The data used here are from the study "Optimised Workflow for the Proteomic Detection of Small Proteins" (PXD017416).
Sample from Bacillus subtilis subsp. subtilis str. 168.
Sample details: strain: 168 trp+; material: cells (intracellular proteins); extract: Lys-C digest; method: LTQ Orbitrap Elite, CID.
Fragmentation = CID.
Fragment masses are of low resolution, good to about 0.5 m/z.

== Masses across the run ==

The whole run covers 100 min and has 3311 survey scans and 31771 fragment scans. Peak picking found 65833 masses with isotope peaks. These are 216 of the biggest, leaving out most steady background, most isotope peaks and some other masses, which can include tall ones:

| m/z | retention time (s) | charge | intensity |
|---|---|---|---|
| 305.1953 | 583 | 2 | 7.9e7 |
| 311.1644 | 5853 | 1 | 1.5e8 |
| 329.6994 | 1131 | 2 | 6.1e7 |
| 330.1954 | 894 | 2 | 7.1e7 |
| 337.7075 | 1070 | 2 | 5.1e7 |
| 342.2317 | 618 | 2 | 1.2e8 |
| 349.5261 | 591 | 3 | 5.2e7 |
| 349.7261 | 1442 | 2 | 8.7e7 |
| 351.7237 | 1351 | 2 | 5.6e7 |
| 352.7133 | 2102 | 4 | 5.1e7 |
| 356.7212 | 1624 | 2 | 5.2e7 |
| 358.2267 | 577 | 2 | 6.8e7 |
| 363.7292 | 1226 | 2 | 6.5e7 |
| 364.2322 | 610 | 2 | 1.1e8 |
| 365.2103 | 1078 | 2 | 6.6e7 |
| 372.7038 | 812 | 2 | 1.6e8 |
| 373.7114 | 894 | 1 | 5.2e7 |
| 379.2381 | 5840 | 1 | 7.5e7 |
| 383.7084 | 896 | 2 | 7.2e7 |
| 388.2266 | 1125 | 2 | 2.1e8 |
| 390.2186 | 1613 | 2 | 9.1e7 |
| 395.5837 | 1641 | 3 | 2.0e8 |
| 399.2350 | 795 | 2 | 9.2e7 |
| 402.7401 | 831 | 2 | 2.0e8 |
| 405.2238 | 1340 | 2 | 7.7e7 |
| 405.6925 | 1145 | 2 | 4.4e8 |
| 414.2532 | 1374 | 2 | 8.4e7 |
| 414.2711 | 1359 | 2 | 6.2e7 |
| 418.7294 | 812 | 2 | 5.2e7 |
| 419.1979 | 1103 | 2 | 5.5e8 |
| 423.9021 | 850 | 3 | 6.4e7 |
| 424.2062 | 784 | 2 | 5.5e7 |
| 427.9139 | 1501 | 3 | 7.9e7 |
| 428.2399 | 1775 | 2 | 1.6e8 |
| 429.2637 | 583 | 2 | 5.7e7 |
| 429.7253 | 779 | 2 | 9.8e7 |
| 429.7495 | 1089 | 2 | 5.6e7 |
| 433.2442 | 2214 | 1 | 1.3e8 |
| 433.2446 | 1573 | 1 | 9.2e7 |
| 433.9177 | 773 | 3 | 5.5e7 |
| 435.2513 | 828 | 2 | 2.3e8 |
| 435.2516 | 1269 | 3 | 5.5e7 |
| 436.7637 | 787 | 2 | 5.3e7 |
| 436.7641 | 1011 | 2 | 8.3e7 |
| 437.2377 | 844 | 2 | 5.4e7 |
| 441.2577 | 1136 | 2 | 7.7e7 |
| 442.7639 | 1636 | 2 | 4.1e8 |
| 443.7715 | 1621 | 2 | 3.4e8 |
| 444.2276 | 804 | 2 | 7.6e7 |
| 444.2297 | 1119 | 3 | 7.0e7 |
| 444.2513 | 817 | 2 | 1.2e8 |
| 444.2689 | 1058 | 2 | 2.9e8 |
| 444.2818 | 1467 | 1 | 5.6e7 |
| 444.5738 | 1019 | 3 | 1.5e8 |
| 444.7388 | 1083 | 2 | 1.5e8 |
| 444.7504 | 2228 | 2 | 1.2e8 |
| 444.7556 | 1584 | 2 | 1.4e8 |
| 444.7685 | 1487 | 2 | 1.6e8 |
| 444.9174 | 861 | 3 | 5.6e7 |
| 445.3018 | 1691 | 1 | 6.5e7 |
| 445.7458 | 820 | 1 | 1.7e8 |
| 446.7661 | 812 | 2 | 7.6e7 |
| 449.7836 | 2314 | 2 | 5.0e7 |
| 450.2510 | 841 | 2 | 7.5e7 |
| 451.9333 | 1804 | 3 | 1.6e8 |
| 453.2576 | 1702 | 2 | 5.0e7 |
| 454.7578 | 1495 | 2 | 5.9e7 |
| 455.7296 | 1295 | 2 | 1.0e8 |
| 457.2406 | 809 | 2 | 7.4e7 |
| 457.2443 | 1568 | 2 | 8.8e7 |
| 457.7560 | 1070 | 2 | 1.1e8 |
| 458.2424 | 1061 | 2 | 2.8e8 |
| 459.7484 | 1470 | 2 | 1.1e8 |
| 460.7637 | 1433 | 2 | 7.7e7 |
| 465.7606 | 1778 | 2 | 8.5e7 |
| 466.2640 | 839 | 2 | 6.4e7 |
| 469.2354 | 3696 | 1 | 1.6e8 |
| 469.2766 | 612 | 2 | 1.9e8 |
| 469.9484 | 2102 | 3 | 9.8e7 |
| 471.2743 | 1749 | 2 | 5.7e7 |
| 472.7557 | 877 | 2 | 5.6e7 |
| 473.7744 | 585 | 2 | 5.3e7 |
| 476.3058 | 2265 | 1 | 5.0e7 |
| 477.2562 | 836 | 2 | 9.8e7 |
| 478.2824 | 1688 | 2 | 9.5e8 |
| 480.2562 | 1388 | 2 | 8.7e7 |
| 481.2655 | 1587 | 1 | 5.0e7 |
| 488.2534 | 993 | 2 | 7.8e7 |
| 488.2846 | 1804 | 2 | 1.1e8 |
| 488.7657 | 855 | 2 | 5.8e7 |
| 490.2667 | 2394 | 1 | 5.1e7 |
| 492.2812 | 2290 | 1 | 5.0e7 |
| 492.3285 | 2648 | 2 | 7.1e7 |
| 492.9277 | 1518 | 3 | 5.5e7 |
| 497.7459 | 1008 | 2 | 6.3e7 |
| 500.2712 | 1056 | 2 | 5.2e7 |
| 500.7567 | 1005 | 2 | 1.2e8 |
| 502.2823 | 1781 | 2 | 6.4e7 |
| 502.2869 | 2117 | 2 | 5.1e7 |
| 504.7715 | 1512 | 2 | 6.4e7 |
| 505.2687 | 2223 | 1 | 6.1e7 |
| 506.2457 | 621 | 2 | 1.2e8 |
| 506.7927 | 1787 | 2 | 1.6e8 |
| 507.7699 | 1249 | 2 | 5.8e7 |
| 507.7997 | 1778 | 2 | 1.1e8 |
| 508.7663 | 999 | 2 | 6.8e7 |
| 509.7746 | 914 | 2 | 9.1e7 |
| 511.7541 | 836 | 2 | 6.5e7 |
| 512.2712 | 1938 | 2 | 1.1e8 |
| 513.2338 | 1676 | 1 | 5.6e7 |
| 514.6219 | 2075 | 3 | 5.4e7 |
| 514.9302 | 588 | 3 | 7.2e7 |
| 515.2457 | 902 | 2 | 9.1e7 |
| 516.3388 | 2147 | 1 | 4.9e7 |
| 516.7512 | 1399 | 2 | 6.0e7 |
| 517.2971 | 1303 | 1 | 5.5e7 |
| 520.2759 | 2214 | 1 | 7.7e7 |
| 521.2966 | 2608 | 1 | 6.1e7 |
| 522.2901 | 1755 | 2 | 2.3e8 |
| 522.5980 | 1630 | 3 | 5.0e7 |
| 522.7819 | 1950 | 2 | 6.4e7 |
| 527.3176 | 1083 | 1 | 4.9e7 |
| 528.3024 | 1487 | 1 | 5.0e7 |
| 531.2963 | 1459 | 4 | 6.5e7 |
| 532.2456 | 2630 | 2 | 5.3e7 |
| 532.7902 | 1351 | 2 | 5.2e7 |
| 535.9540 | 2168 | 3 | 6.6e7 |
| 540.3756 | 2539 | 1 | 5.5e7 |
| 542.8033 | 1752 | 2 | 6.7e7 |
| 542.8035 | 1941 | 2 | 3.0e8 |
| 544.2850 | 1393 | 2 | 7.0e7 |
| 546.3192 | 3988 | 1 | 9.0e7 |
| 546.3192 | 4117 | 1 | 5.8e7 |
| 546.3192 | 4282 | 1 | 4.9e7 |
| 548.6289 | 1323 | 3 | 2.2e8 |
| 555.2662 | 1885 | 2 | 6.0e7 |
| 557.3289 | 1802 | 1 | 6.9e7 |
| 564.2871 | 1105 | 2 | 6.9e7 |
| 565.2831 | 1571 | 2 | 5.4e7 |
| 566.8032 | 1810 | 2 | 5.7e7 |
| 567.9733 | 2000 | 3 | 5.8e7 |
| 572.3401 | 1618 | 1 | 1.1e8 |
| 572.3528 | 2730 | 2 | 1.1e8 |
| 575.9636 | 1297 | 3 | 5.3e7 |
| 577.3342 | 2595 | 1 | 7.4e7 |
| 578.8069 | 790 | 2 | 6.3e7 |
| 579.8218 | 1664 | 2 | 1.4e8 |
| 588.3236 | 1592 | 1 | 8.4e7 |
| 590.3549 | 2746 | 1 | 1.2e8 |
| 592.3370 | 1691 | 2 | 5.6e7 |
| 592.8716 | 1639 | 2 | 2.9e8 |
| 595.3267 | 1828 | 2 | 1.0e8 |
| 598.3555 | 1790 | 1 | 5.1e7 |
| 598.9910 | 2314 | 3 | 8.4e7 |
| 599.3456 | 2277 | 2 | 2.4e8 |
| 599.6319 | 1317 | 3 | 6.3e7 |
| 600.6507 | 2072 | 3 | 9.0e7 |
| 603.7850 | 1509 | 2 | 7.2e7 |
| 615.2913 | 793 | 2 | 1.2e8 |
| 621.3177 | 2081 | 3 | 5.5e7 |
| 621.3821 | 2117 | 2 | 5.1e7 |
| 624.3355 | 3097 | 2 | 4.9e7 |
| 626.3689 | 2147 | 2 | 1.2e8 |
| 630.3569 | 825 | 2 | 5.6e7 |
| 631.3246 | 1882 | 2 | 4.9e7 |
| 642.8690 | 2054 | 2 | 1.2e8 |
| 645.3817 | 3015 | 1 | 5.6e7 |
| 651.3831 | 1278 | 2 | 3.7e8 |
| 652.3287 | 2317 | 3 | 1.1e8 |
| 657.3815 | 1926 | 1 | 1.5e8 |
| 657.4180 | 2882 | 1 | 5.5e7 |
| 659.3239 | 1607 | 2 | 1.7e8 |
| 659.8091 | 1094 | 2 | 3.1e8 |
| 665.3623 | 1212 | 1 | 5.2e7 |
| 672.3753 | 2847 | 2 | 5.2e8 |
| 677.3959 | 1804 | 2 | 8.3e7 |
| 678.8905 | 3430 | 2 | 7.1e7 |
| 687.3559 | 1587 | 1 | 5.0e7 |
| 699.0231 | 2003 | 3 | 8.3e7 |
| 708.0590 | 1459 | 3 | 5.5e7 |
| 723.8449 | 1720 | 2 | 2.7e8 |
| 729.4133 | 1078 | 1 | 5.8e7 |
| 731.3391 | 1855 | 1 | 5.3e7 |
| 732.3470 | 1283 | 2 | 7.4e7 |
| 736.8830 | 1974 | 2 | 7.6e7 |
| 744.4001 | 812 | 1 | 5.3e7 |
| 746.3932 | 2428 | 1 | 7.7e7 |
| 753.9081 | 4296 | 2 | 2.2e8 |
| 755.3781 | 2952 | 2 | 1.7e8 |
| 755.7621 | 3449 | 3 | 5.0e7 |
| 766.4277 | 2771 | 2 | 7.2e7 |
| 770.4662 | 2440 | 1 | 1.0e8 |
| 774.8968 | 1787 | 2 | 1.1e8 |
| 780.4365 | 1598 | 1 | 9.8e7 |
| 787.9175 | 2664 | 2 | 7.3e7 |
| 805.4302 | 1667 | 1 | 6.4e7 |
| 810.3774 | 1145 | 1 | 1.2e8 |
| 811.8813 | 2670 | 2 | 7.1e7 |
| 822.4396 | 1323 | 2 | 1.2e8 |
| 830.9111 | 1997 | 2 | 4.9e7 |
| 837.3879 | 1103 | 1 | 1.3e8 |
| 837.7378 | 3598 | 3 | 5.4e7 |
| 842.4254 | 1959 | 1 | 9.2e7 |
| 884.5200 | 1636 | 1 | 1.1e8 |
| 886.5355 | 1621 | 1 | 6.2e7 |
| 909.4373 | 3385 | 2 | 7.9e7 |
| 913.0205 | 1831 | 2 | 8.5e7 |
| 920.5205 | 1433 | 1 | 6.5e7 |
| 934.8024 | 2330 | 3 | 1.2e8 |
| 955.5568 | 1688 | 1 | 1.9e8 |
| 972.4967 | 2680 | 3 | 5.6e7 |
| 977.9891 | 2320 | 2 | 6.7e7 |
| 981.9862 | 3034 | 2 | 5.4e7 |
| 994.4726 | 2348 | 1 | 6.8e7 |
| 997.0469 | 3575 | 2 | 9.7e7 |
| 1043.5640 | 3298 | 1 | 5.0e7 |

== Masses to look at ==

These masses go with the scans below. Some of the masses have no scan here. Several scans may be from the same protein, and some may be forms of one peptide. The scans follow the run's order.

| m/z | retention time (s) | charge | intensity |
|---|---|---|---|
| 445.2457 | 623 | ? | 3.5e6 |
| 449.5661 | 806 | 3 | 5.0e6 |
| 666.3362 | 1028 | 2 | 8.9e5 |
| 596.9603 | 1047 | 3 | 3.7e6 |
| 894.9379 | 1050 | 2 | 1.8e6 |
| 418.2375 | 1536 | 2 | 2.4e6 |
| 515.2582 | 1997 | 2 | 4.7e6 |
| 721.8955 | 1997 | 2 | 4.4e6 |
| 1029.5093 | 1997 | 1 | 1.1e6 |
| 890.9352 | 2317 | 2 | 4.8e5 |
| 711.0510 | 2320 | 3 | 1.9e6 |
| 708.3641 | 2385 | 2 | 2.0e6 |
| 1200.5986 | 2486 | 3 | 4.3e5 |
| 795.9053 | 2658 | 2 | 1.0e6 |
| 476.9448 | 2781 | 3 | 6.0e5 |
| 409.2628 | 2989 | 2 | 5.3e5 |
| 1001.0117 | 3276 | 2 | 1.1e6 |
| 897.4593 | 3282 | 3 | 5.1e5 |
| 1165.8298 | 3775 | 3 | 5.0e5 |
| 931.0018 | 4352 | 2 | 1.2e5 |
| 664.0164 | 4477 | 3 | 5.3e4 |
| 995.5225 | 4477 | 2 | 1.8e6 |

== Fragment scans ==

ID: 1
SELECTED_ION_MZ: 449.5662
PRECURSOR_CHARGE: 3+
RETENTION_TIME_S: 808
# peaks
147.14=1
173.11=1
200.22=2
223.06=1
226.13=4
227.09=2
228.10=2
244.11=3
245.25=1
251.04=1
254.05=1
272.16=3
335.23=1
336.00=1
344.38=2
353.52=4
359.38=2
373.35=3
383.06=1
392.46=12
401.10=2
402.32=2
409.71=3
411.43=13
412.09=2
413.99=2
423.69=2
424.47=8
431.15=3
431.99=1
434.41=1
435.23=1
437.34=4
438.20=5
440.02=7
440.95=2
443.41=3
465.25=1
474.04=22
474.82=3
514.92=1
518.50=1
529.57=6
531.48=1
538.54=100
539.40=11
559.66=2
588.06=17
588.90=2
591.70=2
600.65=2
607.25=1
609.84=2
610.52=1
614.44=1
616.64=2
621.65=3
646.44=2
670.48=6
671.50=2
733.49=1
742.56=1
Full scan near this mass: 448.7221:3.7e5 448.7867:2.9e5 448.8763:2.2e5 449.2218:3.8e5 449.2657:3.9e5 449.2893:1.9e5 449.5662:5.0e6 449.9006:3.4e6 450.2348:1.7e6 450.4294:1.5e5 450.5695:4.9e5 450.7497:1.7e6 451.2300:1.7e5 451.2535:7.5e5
Leading candidate: DGVEVC[+57.0215]REVRK [secure, 99%]
Protein: Transcriptional regulatory protein WalR (walR, P37478)
Marked peaks: y3+ = 402.32, y5++ = 344.38, y6++ = 424.47, y7++ = 474.04, y8++ = 538.54, y9++ = 588.06, y9+++ = 392.46, y10+++ = 411.43, b3+ = 272.16, a3+ = 244.11

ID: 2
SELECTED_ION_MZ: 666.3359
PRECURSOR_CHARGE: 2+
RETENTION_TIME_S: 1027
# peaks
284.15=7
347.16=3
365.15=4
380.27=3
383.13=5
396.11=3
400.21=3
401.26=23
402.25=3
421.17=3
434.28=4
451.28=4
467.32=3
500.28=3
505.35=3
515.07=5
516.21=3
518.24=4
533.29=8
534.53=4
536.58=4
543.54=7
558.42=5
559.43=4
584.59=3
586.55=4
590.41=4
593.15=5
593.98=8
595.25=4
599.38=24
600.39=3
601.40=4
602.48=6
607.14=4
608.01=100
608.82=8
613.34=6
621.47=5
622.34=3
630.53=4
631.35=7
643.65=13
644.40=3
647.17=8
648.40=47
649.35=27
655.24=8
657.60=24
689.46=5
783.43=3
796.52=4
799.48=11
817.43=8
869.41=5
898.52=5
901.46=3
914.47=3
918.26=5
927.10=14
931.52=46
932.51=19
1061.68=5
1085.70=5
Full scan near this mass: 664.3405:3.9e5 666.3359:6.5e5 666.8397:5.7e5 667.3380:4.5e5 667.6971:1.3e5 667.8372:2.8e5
Leading candidate: AAQYVRQNPGEV [secure, 99%]
Protein: Alkyl hydroperoxide reductase C (ahpC, P80239)
Marked peaks: y4+ = 401.26, y7+ = 799.48, y8+ = 898.52, y9+ = 1061.68, b4+ = 434.28, b5+ = 533.29, b6+ = 689.46, b7+ = 817.43, b8+ = 931.52, b10+ = 1085.70, b11++ = 608.01, b8-NH3+ = 914.47, a5+ = 505.35, parent-H2O++ = 657.60, y4+ isotope = 402.25, b8+ isotope = 932.51

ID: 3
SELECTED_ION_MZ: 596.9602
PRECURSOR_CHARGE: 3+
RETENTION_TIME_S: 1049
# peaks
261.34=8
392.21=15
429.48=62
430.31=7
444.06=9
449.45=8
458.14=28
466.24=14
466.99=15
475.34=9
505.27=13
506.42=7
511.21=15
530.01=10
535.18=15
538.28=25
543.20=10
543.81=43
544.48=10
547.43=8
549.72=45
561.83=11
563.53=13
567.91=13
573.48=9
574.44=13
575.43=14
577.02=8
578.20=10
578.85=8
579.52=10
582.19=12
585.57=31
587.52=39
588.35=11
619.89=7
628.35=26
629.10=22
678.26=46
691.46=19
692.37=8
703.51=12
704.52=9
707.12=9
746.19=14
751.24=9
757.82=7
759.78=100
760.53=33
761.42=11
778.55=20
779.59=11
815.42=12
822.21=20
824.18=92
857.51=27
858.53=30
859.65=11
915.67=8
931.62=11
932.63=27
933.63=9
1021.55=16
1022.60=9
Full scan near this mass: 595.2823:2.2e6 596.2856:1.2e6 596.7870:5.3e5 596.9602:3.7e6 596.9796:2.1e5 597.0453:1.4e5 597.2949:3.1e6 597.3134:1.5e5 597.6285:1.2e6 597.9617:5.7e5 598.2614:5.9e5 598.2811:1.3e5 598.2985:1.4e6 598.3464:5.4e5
Leading candidate: AAQYVRQN[+0.9840]PGEVC[+57.0215]PAK [uncertain, 45%] / AAQYVRQ[+0.9840]NPGEVC[+57.0215]PAK [outside chance, 35%] / AAQ[+0.9840]YVRQNPGEVC[+57.0215]PAK [outside chance, 10%]
The fragments leave the site open.
Protein: Alkyl hydroperoxide reductase C (ahpC, P80239)
Marked peaks (first sequence): y4+ = 475.34, y5+ = 574.44, y6+ = 703.51, y7+ = 760.53, y8+ = 857.51, y8++ = 429.48, y11++ = 629.10, y12++ = 678.26, y13++ = 759.78, y14++ = 824.18, y14+++ = 549.72, b8+ = 932.63, b8++ = 466.99, b10++ = 543.81, b15++ = 822.21, y11-H2O++ = 619.89, y7+ isotope = 761.42, b8+ isotope = 933.63

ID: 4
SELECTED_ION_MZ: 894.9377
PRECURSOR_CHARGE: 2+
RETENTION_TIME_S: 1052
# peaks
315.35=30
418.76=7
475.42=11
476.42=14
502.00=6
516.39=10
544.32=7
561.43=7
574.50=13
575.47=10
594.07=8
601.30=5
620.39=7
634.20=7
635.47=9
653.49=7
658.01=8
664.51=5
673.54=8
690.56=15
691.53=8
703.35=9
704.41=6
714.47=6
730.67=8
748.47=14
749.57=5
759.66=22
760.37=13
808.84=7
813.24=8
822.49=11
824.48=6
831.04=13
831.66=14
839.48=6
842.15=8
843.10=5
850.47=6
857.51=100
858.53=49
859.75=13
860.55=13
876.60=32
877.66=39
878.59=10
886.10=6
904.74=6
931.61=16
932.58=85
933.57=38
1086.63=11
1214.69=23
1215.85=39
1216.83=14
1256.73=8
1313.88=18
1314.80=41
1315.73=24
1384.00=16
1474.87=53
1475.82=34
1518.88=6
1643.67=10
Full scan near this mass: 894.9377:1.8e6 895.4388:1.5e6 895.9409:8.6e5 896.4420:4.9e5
Leading candidate: AAQYVRQN[+0.9840]PGEVC[+57.0215]PAK [uncertain, 55%] / AAQYVRQ[+0.9840]NPGEVC[+57.0215]PAK [outside chance, 25%] / AAQ[+0.9840]YVRQNPGEVC[+57.0215]PAK [outside chance, 15%]
The fragments leave the site open.
Protein: Alkyl hydroperoxide reductase C (ahpC, P80239)
Marked peaks (first sequence): y3+ = 315.35, y4+ = 475.42, y5+ = 574.50, y6+ = 703.35, y8+ = 857.51, y11+ = 1256.73, y13+ = 1518.88, b8+ = 932.58, b10+ = 1086.63, b11+ = 1215.85, b12+ = 1314.80, b12++ = 658.01, b13+ = 1474.87, y8-H2O+ = 839.48, b5-NH3+ = 516.39, y7+ or y13++ = 760.37, parent-H2O++ = 886.10, y8+ isotope = 858.53, b8+ isotope = 933.57, b11+ isotope = 1216.83, b12+ isotope = 1315.73, b13+ isotope = 1475.82

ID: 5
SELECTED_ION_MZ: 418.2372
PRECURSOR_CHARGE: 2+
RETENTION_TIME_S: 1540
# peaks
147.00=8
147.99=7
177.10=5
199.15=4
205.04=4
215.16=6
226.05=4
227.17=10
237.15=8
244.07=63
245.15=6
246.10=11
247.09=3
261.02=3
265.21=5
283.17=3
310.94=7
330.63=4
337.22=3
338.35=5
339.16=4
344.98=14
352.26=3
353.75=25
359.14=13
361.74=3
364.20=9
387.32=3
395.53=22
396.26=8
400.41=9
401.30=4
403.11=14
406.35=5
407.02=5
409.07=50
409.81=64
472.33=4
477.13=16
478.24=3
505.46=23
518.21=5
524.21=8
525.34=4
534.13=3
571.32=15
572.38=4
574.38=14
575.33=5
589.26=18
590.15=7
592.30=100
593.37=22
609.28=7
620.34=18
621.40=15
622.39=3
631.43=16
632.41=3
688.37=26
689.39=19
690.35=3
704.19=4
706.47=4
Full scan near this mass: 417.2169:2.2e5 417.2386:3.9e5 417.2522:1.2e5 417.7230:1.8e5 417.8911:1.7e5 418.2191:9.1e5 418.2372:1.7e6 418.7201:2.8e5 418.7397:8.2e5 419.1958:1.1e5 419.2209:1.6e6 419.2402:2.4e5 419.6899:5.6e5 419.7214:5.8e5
Leading candidate: no peptide assigned

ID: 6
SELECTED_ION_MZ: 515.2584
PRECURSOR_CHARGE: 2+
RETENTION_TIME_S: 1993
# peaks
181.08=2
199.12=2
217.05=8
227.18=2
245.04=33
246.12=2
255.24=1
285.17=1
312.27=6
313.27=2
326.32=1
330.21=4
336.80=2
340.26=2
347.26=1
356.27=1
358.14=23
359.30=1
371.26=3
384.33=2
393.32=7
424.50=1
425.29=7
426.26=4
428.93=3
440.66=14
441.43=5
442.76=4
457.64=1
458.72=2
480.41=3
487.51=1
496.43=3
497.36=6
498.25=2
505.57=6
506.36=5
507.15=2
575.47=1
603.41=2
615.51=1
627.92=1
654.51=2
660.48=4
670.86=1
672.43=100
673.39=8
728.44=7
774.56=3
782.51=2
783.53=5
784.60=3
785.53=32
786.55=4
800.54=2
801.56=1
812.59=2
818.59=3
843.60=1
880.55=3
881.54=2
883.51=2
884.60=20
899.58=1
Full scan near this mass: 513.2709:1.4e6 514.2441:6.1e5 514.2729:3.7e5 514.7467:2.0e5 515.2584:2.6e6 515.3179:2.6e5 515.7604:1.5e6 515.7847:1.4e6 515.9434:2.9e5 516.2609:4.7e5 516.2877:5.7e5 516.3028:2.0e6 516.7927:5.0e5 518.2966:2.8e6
Leading candidate: DELPDLAEK [secure, 99%]
Protein: Thioredoxin-like protein YdbP (ydbP, P96611)
Marked peaks: y6+ = 672.43, y7+ = 785.53, y7++ = 393.32, b2+ = 245.04, b3+ = 358.14, a2+ = 217.05, b3+ isotope = 359.30, y6+ isotope = 673.39, y7+ isotope = 786.55

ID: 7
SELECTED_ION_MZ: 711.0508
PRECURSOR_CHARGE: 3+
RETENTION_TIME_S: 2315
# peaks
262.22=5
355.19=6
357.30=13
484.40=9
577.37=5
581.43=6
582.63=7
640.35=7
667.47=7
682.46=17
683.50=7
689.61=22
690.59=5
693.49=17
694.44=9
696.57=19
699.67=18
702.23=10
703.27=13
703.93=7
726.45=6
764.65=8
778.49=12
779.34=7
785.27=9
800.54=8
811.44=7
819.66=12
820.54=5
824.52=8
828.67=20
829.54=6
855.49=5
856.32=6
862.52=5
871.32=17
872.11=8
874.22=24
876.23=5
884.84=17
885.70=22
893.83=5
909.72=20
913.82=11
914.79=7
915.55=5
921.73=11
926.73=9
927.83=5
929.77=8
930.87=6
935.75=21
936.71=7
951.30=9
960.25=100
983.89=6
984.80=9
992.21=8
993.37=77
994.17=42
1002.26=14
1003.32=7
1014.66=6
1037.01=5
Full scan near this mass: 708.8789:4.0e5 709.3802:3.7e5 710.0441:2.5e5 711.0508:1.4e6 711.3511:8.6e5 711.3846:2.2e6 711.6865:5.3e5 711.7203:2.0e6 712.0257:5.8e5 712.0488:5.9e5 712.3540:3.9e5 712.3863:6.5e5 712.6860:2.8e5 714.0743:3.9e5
Leading candidate: RDVIPETPVRIEYSLTDK [secure, 99%]
Protein: Uncharacterized HTH-type transcriptional regulator YvaP (yvaP, O32238)
Marked peaks: y2+ = 262.22, y6+ = 726.45, y7+ = 855.49, y14++ = 824.52, b4+ = 484.40, b5+ = 581.43, b7+ = 811.44, b13++ = 785.27, b14++ = 828.67, b15++ = 884.84, b16++ = 935.75, b17++ = 993.37, y16-H2O++ = 921.73, b14-H2O++ = 819.66, b16-H2O++ = 926.73, a6+ = 682.46

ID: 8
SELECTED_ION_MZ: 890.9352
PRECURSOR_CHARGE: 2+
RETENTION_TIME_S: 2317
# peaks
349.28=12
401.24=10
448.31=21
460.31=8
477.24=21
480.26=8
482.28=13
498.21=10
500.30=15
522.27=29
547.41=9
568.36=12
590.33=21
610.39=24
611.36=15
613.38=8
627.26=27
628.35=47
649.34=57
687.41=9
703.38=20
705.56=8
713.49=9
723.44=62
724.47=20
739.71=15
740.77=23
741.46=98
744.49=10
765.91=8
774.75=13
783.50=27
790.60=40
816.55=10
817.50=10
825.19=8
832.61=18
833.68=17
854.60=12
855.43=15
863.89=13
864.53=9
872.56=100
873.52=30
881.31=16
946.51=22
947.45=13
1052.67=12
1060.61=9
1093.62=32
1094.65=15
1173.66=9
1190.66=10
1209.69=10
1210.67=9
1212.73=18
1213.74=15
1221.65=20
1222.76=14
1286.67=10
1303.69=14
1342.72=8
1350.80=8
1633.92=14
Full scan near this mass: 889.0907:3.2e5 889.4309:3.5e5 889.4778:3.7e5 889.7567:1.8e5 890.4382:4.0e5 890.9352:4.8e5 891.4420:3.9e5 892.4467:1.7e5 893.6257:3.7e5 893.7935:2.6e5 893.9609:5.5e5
Leading candidate: ITTNEQFNELIQSDK selected as M+1 [probable, 90%]
Protein: Thioredoxin-like protein YdbP (ydbP, P96611)
Marked peaks: y3+ = 349.28, y4+ = 477.24, y5+ = 590.33, y6+ = 703.38, y7+ = 832.61, y8+ = 946.51, y9+ = 1093.62, y9++ = 547.41, y10+ = 1221.65, y11+ = 1350.80, y13++ = 783.50, b6+ = 687.41, b10+ = 1190.66, b11+ = 1303.69, b14+ = 1633.92, b10-NH3+ = 1173.66, b11-NH3+ = 1286.67, parent-H2O++ = 881.31, y8+ isotope = 947.45, y9+ isotope = 1094.65, y10+ isotope = 1222.76

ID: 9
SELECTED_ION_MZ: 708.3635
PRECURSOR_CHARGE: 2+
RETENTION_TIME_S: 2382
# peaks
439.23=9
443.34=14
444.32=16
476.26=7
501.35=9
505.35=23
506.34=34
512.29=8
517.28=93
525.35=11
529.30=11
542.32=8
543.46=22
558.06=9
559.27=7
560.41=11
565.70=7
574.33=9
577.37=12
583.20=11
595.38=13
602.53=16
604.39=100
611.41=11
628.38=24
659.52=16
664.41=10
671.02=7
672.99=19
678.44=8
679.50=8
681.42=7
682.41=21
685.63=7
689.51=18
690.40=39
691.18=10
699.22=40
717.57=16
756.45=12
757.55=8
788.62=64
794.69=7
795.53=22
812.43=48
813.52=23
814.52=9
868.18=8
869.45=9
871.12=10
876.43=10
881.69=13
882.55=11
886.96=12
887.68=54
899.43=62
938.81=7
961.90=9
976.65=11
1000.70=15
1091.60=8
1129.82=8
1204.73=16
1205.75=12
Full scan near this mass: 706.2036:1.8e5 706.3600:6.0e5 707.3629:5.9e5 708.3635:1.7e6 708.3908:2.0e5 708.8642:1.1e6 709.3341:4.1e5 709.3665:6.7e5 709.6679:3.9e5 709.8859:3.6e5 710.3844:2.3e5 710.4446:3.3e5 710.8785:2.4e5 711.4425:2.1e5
Leading candidate: NGDEIVALSPIC[+57.0215]K [secure, 99%]
Protein: Menaquinol:cytochrome c reductase iron-sulfur subunit (qcrA, P46911)
Marked peaks: y4+ = 517.28, y5+ = 604.39, y6+ = 717.57, y7+ = 788.62, y8+ = 887.68, y8++ = 444.32, y9+ = 1000.70, y10+ = 1129.82, y10++ = 565.70, b5+ = 529.30, b6+ = 628.38, b8+ = 812.43, b9+ = 899.43, b5-NH3+ = 512.29, b6-NH3+ = 611.41, b7-H2O+ = 681.42, b7-NH3+ = 682.41, b8-NH3+ = 795.53, b11-H2O+ = 1091.60, b8+ isotope = 813.52

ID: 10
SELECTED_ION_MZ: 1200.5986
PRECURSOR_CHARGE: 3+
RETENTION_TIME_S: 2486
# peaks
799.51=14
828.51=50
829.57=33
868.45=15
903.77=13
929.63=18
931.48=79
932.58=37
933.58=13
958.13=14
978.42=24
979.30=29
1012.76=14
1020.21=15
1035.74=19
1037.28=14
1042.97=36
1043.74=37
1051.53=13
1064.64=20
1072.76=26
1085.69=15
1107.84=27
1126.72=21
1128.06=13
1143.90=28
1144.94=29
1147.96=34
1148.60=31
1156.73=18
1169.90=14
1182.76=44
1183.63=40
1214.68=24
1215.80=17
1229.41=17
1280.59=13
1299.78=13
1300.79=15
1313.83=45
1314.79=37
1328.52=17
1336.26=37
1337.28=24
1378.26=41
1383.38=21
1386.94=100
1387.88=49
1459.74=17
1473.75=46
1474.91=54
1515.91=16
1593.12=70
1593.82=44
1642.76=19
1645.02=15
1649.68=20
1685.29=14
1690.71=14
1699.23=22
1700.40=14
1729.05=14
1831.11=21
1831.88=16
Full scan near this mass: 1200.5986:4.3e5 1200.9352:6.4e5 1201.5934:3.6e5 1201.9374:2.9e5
Leading candidate: AAQYVRQNPGEVC[+57.0215]PAKWEEGGETLTPSLDLVGK [secure, 99%]
Protein: Alkyl hydroperoxide reductase C (ahpC, P80239)
Marked peaks: y8+ = 828.51, y9+ = 929.63, y11+ = 1143.90, y14+ = 1386.94, y15+ = 1515.91, y16+ = 1645.02, y17+ = 1831.11, b8+ = 931.48, b10+ = 1085.69, b11+ = 1214.68, b12+ = 1313.83, b13+ = 1473.75, b19++ = 1107.84, b22++ = 1229.41, b24++ = 1336.26, b29++ = 1593.12, b30++ = 1649.68, b31++ = 1699.23, y11-NH3+ = 1126.72, b7-H2O+ = 799.51, y10+ or b18++ = 1042.97, y8+ isotope = 829.57, b8+ isotope = 932.58, b11+ isotope = 1215.80, b12+ isotope = 1314.79, y14+ isotope = 1387.88

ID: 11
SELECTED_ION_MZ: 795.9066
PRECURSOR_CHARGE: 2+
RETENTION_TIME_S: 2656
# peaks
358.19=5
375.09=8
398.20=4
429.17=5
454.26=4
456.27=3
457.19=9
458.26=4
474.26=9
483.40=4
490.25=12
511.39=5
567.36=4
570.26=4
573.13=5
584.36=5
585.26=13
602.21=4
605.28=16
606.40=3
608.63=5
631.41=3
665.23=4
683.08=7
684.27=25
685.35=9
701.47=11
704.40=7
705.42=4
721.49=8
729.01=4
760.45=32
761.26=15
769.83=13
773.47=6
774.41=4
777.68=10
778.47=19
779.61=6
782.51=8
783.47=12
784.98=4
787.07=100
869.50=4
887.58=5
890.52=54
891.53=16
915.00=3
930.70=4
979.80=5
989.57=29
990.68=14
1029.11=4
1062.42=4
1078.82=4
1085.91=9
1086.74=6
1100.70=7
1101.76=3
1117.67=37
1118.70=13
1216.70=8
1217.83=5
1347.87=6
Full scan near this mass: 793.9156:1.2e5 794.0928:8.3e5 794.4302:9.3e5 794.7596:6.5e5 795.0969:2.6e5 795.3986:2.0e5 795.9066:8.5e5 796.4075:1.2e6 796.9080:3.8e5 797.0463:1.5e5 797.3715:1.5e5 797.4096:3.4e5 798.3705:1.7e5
Leading candidate: QDMVQVVSVDELTK [secure, 99%]
Protein: Menaquinol:cytochrome c reductase iron-sulfur subunit (qcrA, P46911)
Marked peaks: y4+ = 490.25, y5+ = 605.28, y6+ = 704.40, y8+ = 890.52, y9+ = 989.57, y10+ = 1117.67, y11+ = 1216.70, y12+ = 1347.87, b3+ = 375.09, b4+ = 474.26, b5+ = 602.21, b6+ = 701.47, b8+ = 887.58, y7-H2O+ = 773.47, y10-NH3+ = 1100.70, b3-NH3+ = 358.19, b4-H2O+ = 456.27, b4-NH3+ = 457.19, b5-H2O+ = 584.36, b5-NH3+ = 585.26, b6-NH3+ = 684.27, b7-H2O+ = 782.51, b7-NH3+ = 783.47, b8-H2O+ = 869.50, parent-H2O++ = 787.07, b4-NH3+ isotope = 458.26, y5+ isotope = 606.40, b6-NH3+ isotope = 685.35, y6+ isotope = 705.42, y8+ isotope = 891.53, y9+ isotope = 990.68, y10-NH3+ isotope = 1101.76, y10+ isotope = 1118.70, y11+ isotope = 1217.83

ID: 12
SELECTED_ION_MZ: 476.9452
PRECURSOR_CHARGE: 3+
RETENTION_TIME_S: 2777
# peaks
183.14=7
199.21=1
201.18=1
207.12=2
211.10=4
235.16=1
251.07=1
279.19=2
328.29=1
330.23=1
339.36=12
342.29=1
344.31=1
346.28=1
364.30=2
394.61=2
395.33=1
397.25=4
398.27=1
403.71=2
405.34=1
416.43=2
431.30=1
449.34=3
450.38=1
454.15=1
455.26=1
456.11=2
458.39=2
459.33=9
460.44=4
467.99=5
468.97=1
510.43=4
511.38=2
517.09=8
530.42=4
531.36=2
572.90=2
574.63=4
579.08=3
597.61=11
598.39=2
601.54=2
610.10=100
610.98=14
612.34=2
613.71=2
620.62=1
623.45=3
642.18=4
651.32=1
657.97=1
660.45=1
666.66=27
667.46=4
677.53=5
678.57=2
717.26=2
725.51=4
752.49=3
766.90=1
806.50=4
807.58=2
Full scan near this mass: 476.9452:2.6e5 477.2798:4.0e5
Leading candidate: PIADILEFNLRK [secure, 99%]
Protein: Transcriptional regulatory protein WalR (walR, P37478)
Marked peaks: y4+ = 530.42, y5+ = 677.53, y6+ = 806.50, y6++ = 403.71, y8++ = 517.09, y9++ = 574.63, y10++ = 610.10, y11++ = 666.66, b2+ = 211.10, b4+ = 397.25, b5+ = 510.43, b6+ = 623.45, b7+ = 752.49, a2+ = 183.14, b4+ isotope = 398.27, b5+ isotope = 511.38, y4+ isotope = 531.36, y5+ isotope = 678.57, y6+ isotope = 807.58

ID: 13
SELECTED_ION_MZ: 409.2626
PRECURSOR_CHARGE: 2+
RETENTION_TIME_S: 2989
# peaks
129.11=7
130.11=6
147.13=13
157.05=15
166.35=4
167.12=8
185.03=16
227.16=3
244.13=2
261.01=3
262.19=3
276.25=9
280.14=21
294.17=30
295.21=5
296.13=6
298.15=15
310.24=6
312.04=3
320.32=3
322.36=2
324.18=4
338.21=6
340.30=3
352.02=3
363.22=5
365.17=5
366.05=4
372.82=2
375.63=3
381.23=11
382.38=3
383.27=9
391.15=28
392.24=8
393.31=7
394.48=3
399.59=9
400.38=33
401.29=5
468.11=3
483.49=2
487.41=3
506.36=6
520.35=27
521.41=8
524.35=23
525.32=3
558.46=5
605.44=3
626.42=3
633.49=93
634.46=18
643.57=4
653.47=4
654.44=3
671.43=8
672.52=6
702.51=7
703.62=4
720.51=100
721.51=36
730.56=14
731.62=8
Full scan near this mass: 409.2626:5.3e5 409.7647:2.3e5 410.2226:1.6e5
Leading candidate: PSLLIFK [secure, 98%]
Protein: Thioredoxin-like protein YdbP (ydbP, P96611)
Marked peaks: y1+ = 147.13, y2+ = 294.17, y4+ = 520.35, y5+ = 633.49, y6+ = 720.51, b2+ = 185.03, b3+ = 298.15, b5+ = 524.35, b6+ = 671.43, y1-H2O+ = 129.11, y2-H2O+ = 276.25, y6-H2O+ = 702.51, b2-H2O+ = 167.12, b3-H2O+ = 280.14, b5-H2O+ = 506.36, b6-H2O+ = 653.47, a2+ = 157.05, a4+ = 383.27, parent-H2O++ = 400.38, y4+ isotope = 521.41, b5+ isotope = 525.32, y5+ isotope = 634.46, y6-H2O+ isotope = 703.62, y6+ isotope = 721.51

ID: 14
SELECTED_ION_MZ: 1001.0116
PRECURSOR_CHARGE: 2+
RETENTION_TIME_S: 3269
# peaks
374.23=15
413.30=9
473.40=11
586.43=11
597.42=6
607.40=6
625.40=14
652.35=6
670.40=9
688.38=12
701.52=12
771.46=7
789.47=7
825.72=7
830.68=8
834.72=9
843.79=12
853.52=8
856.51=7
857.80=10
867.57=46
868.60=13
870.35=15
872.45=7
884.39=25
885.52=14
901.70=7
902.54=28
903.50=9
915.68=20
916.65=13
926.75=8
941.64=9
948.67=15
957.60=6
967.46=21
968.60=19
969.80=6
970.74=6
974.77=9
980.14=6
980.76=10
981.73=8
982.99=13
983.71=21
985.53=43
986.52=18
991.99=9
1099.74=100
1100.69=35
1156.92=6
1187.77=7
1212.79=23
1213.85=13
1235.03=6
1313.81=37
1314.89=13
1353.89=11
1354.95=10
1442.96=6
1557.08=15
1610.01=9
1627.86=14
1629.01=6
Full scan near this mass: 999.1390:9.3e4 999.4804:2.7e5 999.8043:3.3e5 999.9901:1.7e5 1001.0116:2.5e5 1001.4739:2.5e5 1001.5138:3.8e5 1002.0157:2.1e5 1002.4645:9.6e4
Leading candidate: WEEGGETLTPSLDLVGK[+57.0215]I [favoured, 70%]
Protein: Alkyl hydroperoxide reductase C (ahpC, P80239), if the peptide is right
Marked peaks: y3+ = 374.23, y4+ = 473.40, y5+ = 586.43, y6+ = 701.52, y8+ = 901.70, y10+ = 1099.74, y11+ = 1212.79, y12+ = 1313.81, y13+ = 1442.96, y15+ = 1557.08, y16++ = 843.79, b6+ = 688.38, b7+ = 789.47, b8+ = 902.54, b11+ = 1187.77, b15+ = 1627.86, y16-H2O++ = 834.72, b6-H2O+ = 670.40, b7-H2O+ = 771.46, b8-H2O+ = 884.39, b9-H2O+ = 985.53, parent-H2O++ = 991.99, b8-H2O+ isotope = 885.52, b8+ isotope = 903.50, b9-H2O+ isotope = 986.52, y10+ isotope = 1100.69, y11+ isotope = 1213.85, y12+ isotope = 1314.89, b15+ isotope = 1629.01

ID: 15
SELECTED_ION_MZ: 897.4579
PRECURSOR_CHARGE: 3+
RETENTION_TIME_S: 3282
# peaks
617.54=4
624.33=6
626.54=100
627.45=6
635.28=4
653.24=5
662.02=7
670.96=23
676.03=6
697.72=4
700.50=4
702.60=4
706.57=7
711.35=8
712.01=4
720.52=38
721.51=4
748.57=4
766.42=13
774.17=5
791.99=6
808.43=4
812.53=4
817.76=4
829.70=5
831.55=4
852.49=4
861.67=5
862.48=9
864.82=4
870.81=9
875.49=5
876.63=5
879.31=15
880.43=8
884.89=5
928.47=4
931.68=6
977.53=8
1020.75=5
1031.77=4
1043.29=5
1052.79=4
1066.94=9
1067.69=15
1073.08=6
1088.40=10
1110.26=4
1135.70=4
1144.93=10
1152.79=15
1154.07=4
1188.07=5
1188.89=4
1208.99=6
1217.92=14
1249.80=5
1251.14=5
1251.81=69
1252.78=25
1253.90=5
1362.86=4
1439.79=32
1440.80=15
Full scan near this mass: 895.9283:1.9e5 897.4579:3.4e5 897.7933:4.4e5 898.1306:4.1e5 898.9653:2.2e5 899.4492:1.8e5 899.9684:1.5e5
Leading candidate: EVARYN[+0.9840]GSVSEFVPPEVELALQQK [favoured, 75%]
Protein: Phosphopantetheine adenylyltransferase (coaD, O34797), if the peptide is right
Marked peaks: y6+ = 700.50, y7+ = 829.70, y11+ = 1251.81, y11++ = 626.54, y12++ = 676.03, b9+ = 977.53, b12++ = 670.96, b13+ = 1439.79, b13++ = 720.52, b17++ = 931.68, b19++ = 1052.79, b20++ = 1088.40, b21++ = 1144.93, b13-H2O++ = 711.35, y11+ isotope = 1252.78, b13+ isotope = 1440.80

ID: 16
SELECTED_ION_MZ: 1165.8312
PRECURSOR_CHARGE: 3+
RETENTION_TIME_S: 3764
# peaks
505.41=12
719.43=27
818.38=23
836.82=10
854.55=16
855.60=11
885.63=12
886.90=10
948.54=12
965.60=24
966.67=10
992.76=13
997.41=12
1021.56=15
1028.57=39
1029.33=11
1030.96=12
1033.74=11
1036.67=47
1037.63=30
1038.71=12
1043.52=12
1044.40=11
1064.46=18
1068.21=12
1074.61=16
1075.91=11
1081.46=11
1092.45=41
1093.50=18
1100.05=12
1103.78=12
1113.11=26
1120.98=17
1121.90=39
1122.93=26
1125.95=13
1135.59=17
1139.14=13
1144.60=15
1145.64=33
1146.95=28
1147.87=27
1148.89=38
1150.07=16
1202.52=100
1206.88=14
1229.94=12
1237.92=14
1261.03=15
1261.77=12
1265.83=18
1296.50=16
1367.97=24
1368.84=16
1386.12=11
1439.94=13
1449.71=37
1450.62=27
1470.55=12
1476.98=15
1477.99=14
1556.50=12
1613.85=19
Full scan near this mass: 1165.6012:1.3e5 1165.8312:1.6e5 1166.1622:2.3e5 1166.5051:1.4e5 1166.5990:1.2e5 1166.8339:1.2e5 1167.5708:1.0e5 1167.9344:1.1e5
Leading candidate: TC[+57.0215]IAC[+57.0215]GAC[+57.0215]GAAAPDIYDYDDEGIAFVTLDENK [probable, 90%]
Protein: Ferredoxin (fer, P50727)
Marked peaks: y4+ = 505.41, y6+ = 719.43, y7+ = 818.38, y8+ = 965.60, y9+ = 1036.67, y11+ = 1206.88, y21++ = 1202.52, y22++ = 1237.92, b13+ = 1261.77, b21++ = 1145.64, b27++ = 1439.94, y8-NH3+ = 948.54, y8+ isotope = 966.67, y9+ isotope = 1037.63

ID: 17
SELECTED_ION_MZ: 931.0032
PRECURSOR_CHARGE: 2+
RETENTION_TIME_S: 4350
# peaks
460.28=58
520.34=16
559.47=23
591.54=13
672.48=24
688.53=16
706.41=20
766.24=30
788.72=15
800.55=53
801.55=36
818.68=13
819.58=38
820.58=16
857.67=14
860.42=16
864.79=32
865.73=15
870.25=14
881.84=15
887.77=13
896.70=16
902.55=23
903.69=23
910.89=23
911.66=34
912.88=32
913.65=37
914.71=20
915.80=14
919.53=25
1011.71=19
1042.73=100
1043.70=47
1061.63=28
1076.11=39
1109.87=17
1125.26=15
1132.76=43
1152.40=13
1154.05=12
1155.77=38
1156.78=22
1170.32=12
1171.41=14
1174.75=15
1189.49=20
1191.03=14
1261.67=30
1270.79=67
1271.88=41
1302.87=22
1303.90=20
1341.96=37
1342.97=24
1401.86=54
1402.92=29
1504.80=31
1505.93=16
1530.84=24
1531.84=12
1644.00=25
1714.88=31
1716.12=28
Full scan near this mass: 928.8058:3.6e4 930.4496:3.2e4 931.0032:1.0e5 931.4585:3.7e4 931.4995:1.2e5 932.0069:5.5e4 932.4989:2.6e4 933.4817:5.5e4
Leading candidate: AGVEYADLIEQLVELAK [secure, 99%]
Protein: D-alanine--D-alanine ligase (ddl, P96612)
Marked peaks: y4+ = 460.28, y5+ = 559.47, y6+ = 672.48, y7+ = 800.55, y9+ = 1042.73, y10+ = 1155.77, y11+ = 1270.79, y12+ = 1341.96, y13+ = 1504.80, b5+ = 520.34, b6+ = 591.54, b7+ = 706.41, b8+ = 819.58, b10+ = 1061.63, b11+ = 1189.49, b12+ = 1302.87, b13+ = 1401.86, b14+ = 1530.84, b15+ = 1644.00, b16+ = 1714.88, b7-H2O+ = 688.53, b8+ isotope = 820.58, y9+ isotope = 1043.70, y10+ isotope = 1156.78, y11+ isotope = 1271.88, b12+ isotope = 1303.90, y12+ isotope = 1342.97, b13+ isotope = 1402.92, y13+ isotope = 1505.93, b14+ isotope = 1531.84

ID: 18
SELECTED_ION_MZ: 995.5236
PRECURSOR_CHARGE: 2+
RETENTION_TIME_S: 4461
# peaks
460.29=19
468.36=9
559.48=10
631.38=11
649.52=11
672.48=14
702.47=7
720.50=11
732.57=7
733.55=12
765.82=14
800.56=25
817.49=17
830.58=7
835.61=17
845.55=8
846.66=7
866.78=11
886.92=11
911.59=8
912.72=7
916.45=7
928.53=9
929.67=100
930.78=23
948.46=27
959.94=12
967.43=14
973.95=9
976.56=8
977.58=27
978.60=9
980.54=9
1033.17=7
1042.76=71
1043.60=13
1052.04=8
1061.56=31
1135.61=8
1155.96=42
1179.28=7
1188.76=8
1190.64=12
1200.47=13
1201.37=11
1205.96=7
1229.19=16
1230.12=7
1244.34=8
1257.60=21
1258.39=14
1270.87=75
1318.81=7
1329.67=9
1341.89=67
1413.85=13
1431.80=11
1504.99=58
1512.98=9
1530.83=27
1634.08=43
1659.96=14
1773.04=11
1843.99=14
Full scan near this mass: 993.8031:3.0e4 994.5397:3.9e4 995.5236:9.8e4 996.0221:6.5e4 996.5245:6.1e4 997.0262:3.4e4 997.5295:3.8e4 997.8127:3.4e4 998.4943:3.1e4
Against scan 17, this peptide measures about 129.04 Da heavier. Shared peaks include that scan's y5+, y6+, y7+, y9+, y10+, y11+, y12+ and y13+. Moved by the same mass: scan 17's b5+ to 649.52 (b6+ here), b6+ to 720.50 (b7+ here), b7+ to 835.61 (b8+ here), b8+ to 948.46 (b9+ here), b10+ to 1190.64 (b11+ here).
Leading candidate: EAGVEYADLIEQLVELAK [secure, 99%]
Protein: D-alanine--D-alanine ligase (ddl, P96612)
Marked peaks: y4+ = 460.29, y5+ = 559.48, y6+ = 672.48, y7+ = 800.56, y8+ = 929.67, y9+ = 1042.76, y10+ = 1155.96, y11+ = 1270.87, y12+ = 1341.89, y13+ = 1504.99, y14+ = 1634.08, b6+ = 649.52, b7+ = 720.50, b8+ = 835.61, b9+ = 948.46, b10+ = 1061.56, b11+ = 1190.64, b12+ = 1318.81, b13+ = 1431.80, b14+ = 1530.83, b15+ = 1659.96, b16+ = 1773.04, b17+ = 1843.99, y8-H2O+ = 911.59, b5-H2O+ = 468.36, b6-H2O+ = 631.38, b7-H2O+ = 702.47, b8-H2O+ = 817.49, b13-H2O+ = 1413.85, b14-H2O+ = 1512.98, y8+ isotope = 930.78

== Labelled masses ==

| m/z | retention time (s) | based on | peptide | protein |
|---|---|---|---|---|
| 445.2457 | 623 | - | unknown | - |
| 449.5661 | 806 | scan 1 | DGVEVC[+57.0215]REVRK | walR |
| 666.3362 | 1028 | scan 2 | AAQYVRQNPGEV | ahpC |
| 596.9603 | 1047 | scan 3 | AAQYVRQN[+0.9840]PGEVC[+57.0215]PAK (site uncertain) | ahpC |
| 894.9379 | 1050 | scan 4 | AAQYVRQN[+0.9840]PGEVC[+57.0215]PAK (site uncertain) | ahpC |
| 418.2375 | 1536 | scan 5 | unknown | - |
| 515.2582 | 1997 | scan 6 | DELPDLAEK | ydbP |
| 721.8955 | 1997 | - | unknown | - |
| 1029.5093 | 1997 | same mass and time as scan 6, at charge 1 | DELPDLAEK | ydbP |
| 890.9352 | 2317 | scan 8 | ITTNEQFNELIQSDK selected as M+1 | ydbP |
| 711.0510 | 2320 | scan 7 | RDVIPETPVRIEYSLTDK | yvaP |
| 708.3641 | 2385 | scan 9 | NGDEIVALSPIC[+57.0215]K | qcrA |
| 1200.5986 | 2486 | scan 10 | AAQYVRQNPGEVC[+57.0215]PAKWEEGGETLTPSLDLVGK | ahpC |
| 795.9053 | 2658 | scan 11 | QDMVQVVSVDELTK | qcrA |
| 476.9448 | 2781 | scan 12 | PIADILEFNLRK | walR |
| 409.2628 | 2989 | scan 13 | PSLLIFK | ydbP |
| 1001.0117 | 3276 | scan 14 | WEEGGETLTPSLDLVGK[+57.0215]I (uncertain) | ahpC, if the peptide is right |
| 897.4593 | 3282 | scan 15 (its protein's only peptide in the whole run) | EVARYN[+0.9840]GSVSEFVPPEVELALQQK (uncertain) | coaD, if the peptide is right (rests on one peptide) |
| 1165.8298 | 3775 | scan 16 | TC[+57.0215]IAC[+57.0215]GAC[+57.0215]GAAAPDIYDYDDEGIAFVTLDENK | fer |
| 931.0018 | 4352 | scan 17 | AGVEYADLIEQLVELAK | ddl |
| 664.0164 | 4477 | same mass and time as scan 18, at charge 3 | EAGVEYADLIEQLVELAK | ddl |
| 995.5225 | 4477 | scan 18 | EAGVEYADLIEQLVELAK | ddl |

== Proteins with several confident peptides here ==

- Scans 1 and 12: 2 peptides of Transcriptional regulatory protein WalR (walR, P37478). These scans cover residues 13-24 and 60-70 of its 235 residues.
- Scans 2, 3, 4 and 10: 3 peptides of Alkyl hydroperoxide reductase C (ahpC, P80239). These scans cover residues 154-186 of its 187 residues. Scan 14 may belong here too.
- Scans 6, 8 and 13: 3 peptides of Thioredoxin-like protein YdbP (ydbP, P96611). These scans cover residues 4-18, 57-65 and 72-78 of its 106 residues.
- Scans 9 and 11: 2 peptides of Menaquinol:cytochrome c reductase iron-sulfur subunit (qcrA, P46911). These scans cover residues 47-60 and 89-101 of its 167 residues.
- Scans 17 and 18: 2 peptides of D-alanine--D-alanine ligase (ddl, P96612). These scans cover residues 324-341 of its 354 residues.